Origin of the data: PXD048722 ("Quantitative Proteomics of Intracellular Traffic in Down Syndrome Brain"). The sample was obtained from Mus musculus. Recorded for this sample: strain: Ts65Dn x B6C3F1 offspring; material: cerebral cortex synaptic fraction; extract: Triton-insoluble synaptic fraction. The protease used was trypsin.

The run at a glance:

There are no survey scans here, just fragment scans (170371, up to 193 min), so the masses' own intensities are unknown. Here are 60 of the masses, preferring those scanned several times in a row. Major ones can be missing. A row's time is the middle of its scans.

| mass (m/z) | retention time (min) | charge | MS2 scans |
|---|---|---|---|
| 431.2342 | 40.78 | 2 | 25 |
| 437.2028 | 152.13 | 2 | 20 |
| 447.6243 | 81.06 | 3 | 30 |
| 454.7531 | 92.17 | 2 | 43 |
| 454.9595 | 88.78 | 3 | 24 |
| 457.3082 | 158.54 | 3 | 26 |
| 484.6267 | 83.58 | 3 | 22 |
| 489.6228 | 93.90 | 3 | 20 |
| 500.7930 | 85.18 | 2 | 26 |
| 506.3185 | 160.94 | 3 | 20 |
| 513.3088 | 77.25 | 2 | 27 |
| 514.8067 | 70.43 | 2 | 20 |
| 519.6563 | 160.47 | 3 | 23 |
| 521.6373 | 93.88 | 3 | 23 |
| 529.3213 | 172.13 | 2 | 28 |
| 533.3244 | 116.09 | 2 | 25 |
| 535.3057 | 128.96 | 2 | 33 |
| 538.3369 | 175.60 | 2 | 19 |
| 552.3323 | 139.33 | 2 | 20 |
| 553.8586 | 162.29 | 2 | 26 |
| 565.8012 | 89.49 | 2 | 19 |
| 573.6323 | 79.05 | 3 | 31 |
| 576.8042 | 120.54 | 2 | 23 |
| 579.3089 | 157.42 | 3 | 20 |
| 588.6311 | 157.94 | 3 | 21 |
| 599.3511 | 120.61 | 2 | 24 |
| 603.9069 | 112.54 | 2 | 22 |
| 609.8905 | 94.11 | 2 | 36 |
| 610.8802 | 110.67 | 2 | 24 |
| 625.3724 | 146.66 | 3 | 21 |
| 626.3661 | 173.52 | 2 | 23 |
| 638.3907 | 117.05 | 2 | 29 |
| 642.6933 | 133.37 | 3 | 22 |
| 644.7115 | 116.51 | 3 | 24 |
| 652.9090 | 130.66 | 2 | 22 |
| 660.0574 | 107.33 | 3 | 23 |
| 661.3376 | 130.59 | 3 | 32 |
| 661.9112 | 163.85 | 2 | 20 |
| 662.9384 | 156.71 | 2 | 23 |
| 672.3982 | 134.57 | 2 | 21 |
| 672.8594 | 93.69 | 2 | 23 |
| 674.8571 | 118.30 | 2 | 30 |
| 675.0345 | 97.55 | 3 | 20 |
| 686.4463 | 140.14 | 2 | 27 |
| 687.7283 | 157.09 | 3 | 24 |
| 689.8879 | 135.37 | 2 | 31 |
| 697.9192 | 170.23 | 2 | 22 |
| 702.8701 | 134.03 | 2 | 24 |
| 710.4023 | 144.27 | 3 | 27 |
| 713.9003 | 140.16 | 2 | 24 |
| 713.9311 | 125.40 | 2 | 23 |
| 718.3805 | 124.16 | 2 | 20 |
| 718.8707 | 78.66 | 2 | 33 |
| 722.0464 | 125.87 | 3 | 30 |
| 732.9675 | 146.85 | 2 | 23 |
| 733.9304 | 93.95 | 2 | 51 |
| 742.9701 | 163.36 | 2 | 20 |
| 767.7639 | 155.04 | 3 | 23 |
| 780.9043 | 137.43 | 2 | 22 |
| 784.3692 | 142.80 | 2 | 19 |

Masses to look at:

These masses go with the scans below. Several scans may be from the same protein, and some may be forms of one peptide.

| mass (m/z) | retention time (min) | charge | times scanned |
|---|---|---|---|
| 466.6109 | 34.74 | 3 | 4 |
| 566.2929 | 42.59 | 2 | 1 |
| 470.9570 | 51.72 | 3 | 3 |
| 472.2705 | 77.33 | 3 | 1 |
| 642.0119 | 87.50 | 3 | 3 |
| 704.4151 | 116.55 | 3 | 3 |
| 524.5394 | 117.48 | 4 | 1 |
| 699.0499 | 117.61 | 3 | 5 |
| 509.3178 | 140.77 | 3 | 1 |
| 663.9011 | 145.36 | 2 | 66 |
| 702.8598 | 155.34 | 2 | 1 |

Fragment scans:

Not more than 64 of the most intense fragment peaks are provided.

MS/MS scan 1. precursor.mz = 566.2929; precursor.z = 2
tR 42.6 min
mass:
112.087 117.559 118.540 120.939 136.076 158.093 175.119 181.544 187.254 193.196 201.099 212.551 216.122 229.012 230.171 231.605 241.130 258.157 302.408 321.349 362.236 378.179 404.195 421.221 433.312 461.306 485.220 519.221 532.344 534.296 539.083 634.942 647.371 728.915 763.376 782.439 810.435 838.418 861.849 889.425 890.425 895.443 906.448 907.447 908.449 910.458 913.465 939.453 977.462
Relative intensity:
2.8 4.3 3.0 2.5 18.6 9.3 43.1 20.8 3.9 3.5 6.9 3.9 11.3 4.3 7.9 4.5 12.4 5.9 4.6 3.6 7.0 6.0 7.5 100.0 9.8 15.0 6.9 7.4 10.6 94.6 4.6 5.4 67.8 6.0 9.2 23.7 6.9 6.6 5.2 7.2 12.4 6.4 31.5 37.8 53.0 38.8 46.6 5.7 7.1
Assignment: [+304.2071]-GVADYM[+15.9949]R
Chance of being right: 99%
Peak labels: [(175.119, "y1"), (485.220, "y3"), (362.236, "b1"), (461.306, "b2"), (532.344, "b3"), (647.371, "b4"), (810.435, "b5"), (158.093, "y1-NH3"), (258.157, "y2-CH4SO"), (421.221, "y3-CH4SO"), (939.453, "b6-H2O"), (433.312, "a2"), (782.439, "a5"), (534.296, "prec-CH4SO++"), (112.087, "imm R-NH3"), (136.076, "imm Y")]

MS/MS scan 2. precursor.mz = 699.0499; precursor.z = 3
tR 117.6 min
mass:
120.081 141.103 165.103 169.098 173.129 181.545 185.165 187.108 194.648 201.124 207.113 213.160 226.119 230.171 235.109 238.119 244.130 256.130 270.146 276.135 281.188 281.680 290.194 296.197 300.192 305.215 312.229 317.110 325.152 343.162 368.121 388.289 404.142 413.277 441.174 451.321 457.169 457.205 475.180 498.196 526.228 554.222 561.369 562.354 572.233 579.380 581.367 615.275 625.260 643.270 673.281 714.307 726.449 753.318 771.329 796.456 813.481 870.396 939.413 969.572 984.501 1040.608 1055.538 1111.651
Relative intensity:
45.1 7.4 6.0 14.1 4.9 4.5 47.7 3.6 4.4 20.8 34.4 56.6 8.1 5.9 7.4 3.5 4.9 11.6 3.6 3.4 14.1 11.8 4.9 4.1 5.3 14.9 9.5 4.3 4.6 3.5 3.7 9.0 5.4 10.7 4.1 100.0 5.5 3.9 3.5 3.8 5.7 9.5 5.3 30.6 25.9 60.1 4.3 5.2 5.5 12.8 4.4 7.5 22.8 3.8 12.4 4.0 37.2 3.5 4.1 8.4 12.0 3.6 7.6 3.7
Assignment: LVVTPASSGGDAAGVSFQK[+304.2071]
Chance of being right: 99%
Peak labels: [(451.321, "y1"), (579.380, "y2"), (290.194, "y2++"), (726.449, "y3"), (813.481, "y4"), (969.572, "y6"), (1040.608, "y7"), (1111.651, "y8"), (213.160, "b2"), (312.229, "b3"), (413.277, "b4"), (581.367, "b6"), (984.501, "b11"), (1055.538, "b12"), (561.369, "y2-H2O"), (562.354, "y2-NH3"), (281.680, "y2-NH3++"), (796.456, "y4-NH3"), (185.165, "a2"), (141.103, "int(PA-CO)"), (169.098, "int(PA)"), (173.129, "int(VT-CO)"), (187.108, "int(VS)"), (201.124, "int(VT)"), (207.113, "int(SF-CO)"), (226.119, "int(GVS-H2O)"), (235.109, "int(SF)"), (238.119, "int(PAS-H2O)"), (244.130, "int(GVS)"), (256.130, "int(PAS)"), (270.146, "int(TPA)"), (276.135, "int(FQ)"), (300.192, "int(VVT)"), (317.110, "int(SGGD)"), (343.162, "int(PASS)"), (457.205, "int(PASSGG)"), (120.081, "imm F"), (305.215, "whole tag")]

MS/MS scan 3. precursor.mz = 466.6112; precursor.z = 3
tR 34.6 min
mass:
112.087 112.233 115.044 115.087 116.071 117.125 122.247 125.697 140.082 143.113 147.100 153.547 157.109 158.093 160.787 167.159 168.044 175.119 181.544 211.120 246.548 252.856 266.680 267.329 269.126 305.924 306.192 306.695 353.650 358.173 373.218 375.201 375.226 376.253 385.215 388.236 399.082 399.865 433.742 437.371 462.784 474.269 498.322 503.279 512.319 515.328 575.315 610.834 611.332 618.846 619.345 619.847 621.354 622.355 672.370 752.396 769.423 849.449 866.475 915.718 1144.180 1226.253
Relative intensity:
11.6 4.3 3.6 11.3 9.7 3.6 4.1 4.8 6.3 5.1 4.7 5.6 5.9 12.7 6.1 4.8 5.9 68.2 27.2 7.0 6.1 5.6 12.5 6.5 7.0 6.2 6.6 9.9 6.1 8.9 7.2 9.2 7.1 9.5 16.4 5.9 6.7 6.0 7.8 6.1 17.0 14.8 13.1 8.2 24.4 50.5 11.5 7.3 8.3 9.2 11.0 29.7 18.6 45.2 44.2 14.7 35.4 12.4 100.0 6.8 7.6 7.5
Assignment: [+304.2071]-ARPPPTVAER
Chance of being right: 99%
Peak labels: [(175.119, "y1"), (375.201, "y3"), (474.269, "y4"), (575.315, "y5"), (672.370, "y6"), (769.423, "y7"), (385.215, "y7++"), (866.475, "y8"), (433.742, "y8++"), (376.253, "b1"), (266.680, "b2++"), (462.784, "b6++"), (512.319, "b7++"), (157.109, "y1-H2O"), (158.093, "y1-NH3"), (358.173, "y3-NH3"), (752.396, "y7-NH3"), (849.449, "y8-NH3"), (503.279, "y9-NH3++"), (515.328, "b2-NH3"), (306.695, "b3-NH3++"), (112.087, "imm R-NH3")]

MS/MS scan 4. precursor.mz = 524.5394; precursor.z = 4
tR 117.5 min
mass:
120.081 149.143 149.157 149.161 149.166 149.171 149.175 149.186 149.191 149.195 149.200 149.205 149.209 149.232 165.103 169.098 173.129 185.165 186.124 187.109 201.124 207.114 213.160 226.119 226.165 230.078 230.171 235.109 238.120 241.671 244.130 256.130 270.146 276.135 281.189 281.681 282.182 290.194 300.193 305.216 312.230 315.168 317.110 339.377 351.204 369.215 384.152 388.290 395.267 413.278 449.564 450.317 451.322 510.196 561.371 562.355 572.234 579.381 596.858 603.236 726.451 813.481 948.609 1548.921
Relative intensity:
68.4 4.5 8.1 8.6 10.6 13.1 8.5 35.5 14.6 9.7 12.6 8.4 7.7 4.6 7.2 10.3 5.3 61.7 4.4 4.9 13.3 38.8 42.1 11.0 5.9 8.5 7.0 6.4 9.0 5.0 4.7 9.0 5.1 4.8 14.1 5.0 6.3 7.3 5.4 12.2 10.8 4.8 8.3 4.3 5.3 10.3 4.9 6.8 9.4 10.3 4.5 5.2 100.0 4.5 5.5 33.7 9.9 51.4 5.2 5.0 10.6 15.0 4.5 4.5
Same neutral mass as scan 2, at another charge and at about the same time. The peaks in common include that scan's b2, b3, b4, y1, y2, y2++, y3 and y4.
Assignment: LVVTPASSGGDAAGVSFQK[+304.2071]
Chance of being right: 90%
Peak labels: [(451.322, "y1"), (226.165, "y1++"), (579.381, "y2"), (290.194, "y2++"), (726.451, "y3"), (813.481, "y4"), (213.160, "b2"), (312.230, "b3"), (413.278, "b4"), (561.371, "y2-H2O"), (562.355, "y2-NH3"), (281.681, "y2-NH3++"), (395.267, "b4-H2O"), (185.165, "a2"), (169.098, "int(PA)"), (173.129, "int(VT-CO)"), (187.109, "int(VS)"), (201.124, "int(VT)"), (207.114, "int(SF-CO)"), (226.119, "int(GVS-H2O)"), (230.078, "int(GGD)"), (235.109, "int(SF)"), (238.120, "int(PAS-H2O)"), (244.130, "int(GVS)"), (256.130, "int(PAS)"), (270.146, "int(TPA)"), (276.135, "int(FQ)"), (282.182, "int(VVT-H2O)"), (300.193, "int(VVT)"), (315.168, "int(AGVS)"), (317.110, "int(SGGD)"), (369.215, "int(VTPA)"), (120.081, "imm F"), (305.216, "whole tag")]

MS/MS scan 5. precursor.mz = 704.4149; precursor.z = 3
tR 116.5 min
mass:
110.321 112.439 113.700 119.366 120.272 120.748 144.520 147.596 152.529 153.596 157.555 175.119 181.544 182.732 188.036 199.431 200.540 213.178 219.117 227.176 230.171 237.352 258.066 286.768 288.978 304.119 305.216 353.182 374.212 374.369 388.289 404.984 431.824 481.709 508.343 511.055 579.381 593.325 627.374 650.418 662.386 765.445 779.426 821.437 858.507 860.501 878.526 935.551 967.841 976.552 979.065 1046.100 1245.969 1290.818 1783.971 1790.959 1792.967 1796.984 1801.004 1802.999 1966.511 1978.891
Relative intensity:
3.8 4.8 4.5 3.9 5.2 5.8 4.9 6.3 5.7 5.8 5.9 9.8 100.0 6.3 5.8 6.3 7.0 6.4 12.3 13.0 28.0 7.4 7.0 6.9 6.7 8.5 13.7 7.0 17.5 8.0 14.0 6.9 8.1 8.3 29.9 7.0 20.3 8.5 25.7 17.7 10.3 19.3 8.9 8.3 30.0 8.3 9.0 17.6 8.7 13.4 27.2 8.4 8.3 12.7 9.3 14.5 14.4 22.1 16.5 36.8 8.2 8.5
Assignment: [+304.2071]-SNSVEK[+304.2071]PVSSLLSR
Chance of being right: 90%
Peak labels: [(175.119, "y1"), (662.386, "y6"), (858.507, "y8"), (1290.818, "y9"), (860.501, "y13++"), (593.325, "b3"), (821.437, "b5"), (627.374, "b6++"), (305.216, "whole tag")]

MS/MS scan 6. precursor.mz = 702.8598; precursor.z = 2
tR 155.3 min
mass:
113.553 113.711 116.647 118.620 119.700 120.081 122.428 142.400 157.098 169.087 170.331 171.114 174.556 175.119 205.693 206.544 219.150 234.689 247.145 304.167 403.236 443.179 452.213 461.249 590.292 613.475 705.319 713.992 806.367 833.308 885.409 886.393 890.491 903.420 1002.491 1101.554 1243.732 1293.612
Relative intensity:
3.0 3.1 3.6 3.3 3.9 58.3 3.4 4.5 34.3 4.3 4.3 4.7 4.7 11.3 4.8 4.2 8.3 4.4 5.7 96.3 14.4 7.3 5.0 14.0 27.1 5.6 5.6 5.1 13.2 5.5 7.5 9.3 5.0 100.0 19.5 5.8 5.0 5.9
Assignment: not identified

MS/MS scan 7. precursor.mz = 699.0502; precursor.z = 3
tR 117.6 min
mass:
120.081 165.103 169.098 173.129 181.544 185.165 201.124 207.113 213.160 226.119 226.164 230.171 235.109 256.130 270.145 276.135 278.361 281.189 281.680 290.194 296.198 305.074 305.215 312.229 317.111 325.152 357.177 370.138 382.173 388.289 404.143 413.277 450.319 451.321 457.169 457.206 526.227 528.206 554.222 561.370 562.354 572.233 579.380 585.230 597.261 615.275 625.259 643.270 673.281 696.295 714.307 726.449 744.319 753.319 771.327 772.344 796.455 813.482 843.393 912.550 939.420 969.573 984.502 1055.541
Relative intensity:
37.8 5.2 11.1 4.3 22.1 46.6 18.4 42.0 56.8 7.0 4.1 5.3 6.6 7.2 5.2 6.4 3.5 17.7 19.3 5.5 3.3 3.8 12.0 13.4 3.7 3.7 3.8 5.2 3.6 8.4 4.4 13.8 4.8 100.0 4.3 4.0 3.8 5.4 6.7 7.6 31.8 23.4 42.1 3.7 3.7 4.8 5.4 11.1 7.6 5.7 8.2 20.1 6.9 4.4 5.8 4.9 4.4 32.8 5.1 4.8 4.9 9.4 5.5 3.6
The same neutral mass as scan 4, at another charge and at about the same time. Shared peaks include scan 4's b3, b4, y1, y1++, y2, y2++, y3 and y4.
Assignment: LVVTPASSGGDAAGVSFQK[+304.2071]
Chance of being right: 99%
Peak labels: [(451.321, "y1"), (226.164, "y1++"), (579.380, "y2"), (290.194, "y2++"), (726.449, "y3"), (813.482, "y4"), (912.550, "y5"), (969.573, "y6"), (213.160, "b2"), (312.229, "b3"), (413.277, "b4"), (984.502, "b11"), (1055.541, "b12"), (561.370, "y2-H2O"), (562.354, "y2-NH3"), (281.680, "y2-NH3++"), (796.455, "y4-NH3"), (185.165, "a2"), (169.098, "int(PA)"), (173.129, "int(VT-CO)"), (201.124, "int(VT)"), (207.113, "int(SF-CO)"), (235.109, "int(SF)"), (256.130, "int(PAS)"), (270.145, "int(TPA)"), (276.135, "int(FQ)"), (317.111, "int(SGGD)"), (357.177, "int(TPAS)"), (457.206, "int(PASSGG)"), (120.081, "imm F"), (305.215, "whole tag")]

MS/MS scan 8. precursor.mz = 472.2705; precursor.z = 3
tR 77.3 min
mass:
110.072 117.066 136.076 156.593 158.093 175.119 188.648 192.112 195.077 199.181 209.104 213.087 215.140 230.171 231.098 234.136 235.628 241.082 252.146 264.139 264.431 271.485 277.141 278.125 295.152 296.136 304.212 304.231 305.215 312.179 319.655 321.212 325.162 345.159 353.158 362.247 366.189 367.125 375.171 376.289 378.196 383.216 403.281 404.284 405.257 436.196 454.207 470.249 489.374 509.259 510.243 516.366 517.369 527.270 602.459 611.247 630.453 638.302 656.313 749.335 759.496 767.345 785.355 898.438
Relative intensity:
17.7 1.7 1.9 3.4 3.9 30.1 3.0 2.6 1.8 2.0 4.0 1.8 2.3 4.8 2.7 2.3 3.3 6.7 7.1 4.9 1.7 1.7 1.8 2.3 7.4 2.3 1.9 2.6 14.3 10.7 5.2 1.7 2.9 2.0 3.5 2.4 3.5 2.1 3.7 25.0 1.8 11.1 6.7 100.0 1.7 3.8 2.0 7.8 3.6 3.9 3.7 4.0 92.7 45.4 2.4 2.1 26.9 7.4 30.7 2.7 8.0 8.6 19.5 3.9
Assignment: [+304.2071]-VLLEEGSAHR
Chance of being right: 99%
Peak labels: [(175.119, "y1"), (312.179, "y2"), (156.593, "y2++"), (383.216, "y3"), (192.112, "y3++"), (470.249, "y4"), (235.628, "y4++"), (527.270, "y5"), (264.139, "y5++"), (656.313, "y6"), (785.355, "y7"), (898.438, "y8"), (404.284, "b1"), (517.369, "b2"), (630.453, "b3"), (759.496, "b4"), (158.093, "y1-NH3"), (295.152, "y2-NH3"), (366.189, "y3-NH3"), (509.259, "y5-H2O"), (510.243, "y5-NH3"), (638.302, "y6-H2O"), (319.655, "y6-H2O++"), (767.345, "y7-H2O"), (376.289, "a1"), (489.374, "a2"), (602.459, "a3"), (209.104, "int(AH)"), (278.125, "int(SAH-H2O)"), (296.136, "int(SAH)"), (353.158, "int(GSAH)"), (110.072, "imm H"), (305.215, "whole tag")]

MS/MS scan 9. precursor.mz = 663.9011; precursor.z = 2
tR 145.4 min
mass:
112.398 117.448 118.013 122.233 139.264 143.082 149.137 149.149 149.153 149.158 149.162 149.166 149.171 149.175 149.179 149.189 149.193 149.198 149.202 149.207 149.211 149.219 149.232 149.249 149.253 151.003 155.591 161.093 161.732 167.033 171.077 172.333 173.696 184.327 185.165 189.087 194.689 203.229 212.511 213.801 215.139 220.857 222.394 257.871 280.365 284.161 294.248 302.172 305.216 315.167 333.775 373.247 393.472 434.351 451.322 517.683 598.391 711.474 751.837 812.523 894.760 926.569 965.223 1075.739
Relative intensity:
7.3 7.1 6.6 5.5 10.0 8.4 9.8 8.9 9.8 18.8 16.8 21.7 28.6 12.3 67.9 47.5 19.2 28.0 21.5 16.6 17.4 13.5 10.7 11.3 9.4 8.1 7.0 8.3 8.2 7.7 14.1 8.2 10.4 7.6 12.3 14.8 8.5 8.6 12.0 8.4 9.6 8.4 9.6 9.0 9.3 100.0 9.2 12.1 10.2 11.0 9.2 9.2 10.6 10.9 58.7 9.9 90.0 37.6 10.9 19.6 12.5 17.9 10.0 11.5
Assignment: none found

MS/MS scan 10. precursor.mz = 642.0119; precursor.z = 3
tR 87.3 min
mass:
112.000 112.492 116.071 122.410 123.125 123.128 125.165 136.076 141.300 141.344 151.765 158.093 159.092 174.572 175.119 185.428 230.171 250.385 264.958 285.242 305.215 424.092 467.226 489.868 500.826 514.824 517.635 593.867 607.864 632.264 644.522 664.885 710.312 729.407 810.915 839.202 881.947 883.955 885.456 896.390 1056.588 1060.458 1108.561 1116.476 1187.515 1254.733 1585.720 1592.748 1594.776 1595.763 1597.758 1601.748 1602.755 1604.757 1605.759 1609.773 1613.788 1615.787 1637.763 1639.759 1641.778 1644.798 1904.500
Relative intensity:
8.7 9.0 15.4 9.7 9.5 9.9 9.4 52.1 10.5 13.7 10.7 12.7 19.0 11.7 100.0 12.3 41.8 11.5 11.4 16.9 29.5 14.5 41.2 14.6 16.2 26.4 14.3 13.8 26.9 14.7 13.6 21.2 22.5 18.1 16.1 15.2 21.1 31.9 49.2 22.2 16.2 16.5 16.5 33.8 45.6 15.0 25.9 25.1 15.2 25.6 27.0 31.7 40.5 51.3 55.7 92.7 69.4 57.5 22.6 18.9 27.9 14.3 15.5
Assignment: [+304.2071]-K[+304.2071]AGYWNEYER
Chance of being right: 99%
Peak labels: [(175.119, "y1"), (467.226, "y3"), (710.312, "y5"), (896.390, "y6"), (1116.476, "y8"), (1187.515, "y9"), (514.824, "b4++"), (607.864, "b5++"), (664.885, "b6++"), (729.407, "b7++"), (158.093, "y1-NH3"), (136.076, "imm Y"), (159.092, "imm W"), (305.215, "whole tag")]

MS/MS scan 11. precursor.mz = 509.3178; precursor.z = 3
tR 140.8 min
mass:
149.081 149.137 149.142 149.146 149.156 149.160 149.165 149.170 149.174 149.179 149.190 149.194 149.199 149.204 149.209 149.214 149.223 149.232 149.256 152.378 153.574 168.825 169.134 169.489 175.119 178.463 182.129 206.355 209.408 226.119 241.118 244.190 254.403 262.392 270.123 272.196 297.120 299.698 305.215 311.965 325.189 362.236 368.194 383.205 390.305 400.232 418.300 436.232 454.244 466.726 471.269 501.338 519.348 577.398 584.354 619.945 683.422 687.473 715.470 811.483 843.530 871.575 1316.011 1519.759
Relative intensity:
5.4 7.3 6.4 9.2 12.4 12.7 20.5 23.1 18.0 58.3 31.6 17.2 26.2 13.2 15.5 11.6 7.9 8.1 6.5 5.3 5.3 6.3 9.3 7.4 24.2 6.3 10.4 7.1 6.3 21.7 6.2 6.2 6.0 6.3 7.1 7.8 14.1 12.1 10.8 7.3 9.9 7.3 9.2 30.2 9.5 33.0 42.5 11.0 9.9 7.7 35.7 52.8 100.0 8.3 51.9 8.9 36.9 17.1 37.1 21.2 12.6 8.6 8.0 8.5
Assignment: [+304.2071]-LTPVQVLAPQR
Chance of being right: 99%
Peak labels: [(175.119, "y1"), (400.232, "y3"), (471.269, "y4"), (584.354, "y5"), (683.422, "y6"), (811.483, "y7"), (418.300, "b1"), (519.348, "b2"), (715.470, "b4"), (843.530, "b5"), (383.205, "y3-NH3"), (454.244, "y4-NH3"), (501.338, "b2-H2O"), (390.305, "a1"), (687.473, "a4"), (226.119, "int(PQ)"), (325.189, "int(PVQ)"), (305.215, "whole tag")]

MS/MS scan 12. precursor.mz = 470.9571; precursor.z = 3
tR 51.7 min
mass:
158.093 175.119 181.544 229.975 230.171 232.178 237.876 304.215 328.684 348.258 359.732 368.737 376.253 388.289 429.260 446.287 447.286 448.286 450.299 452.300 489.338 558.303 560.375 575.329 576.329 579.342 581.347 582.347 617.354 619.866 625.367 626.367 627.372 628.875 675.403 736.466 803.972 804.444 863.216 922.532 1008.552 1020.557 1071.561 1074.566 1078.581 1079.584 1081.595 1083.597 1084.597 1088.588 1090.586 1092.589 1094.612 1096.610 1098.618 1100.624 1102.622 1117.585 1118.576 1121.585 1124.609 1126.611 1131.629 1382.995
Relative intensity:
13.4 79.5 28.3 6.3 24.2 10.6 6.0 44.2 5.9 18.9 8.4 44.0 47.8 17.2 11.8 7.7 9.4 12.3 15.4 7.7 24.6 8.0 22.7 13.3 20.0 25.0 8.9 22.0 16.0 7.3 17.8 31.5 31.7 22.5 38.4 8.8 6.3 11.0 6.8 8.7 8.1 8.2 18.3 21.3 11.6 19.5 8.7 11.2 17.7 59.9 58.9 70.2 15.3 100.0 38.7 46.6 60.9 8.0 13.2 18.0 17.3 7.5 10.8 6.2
Assignment: [+304.2071]-ALADEK[+304.2071]R
Chance of being right: 98%
Peak labels: [(175.119, "y1"), (304.215, "y2++"), (736.466, "y3"), (368.737, "y3++"), (922.532, "y5"), (376.253, "b1"), (489.338, "b2"), (560.375, "b3"), (675.403, "b4"), (804.444, "b5"), (158.093, "y1-NH3"), (359.732, "y3-H2O++"), (348.258, "a1")]

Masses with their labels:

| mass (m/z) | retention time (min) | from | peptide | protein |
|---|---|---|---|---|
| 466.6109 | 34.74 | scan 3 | [+304.2071]-ARPPPTVAER | Btbd17 |
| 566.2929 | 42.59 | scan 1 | [+304.2071]-GVADYM[+15.9949]R | Btbd17 |
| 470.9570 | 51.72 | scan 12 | [+304.2071]-ALADEK[+304.2071]R | Ubl4a |
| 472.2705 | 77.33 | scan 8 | [+304.2071]-VLLEEGSAHR | Ubl4a |
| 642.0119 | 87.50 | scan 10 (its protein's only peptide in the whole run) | [+304.2071]-K[+304.2071]AGYWNEYER | Gria3 (rests on one peptide) |
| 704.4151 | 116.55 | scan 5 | [+304.2071]-SNSVEK[+304.2071]PVSSLLSR | Evl |
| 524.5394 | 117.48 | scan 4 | LVVTPASSGGDAAGVSFQK[+304.2071] | Btbd17 |
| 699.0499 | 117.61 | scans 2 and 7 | LVVTPASSGGDAAGVSFQK[+304.2071] | Btbd17 |
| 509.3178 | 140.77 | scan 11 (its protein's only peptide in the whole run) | [+304.2071]-LTPVQVLAPQR | Lgi4 (rests on one peptide) |
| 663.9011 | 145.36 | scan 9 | unassigned | - |
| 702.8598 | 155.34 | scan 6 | unassigned | - |

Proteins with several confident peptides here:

- Scans 1, 2, 3, 4 and 7: 3 peptides of BTB/POZ domain-containing protein 17 (Btbd17, Q9DB72). These scans cover residues 153-159, 241-250 and 393-411 of its 478 residues.
- Scans 8 and 12: 2 peptides of Ubiquitin-like protein 4A (Ubl4a, P21126). These scans cover residues 49-55 and 77-86 of its 157 residues.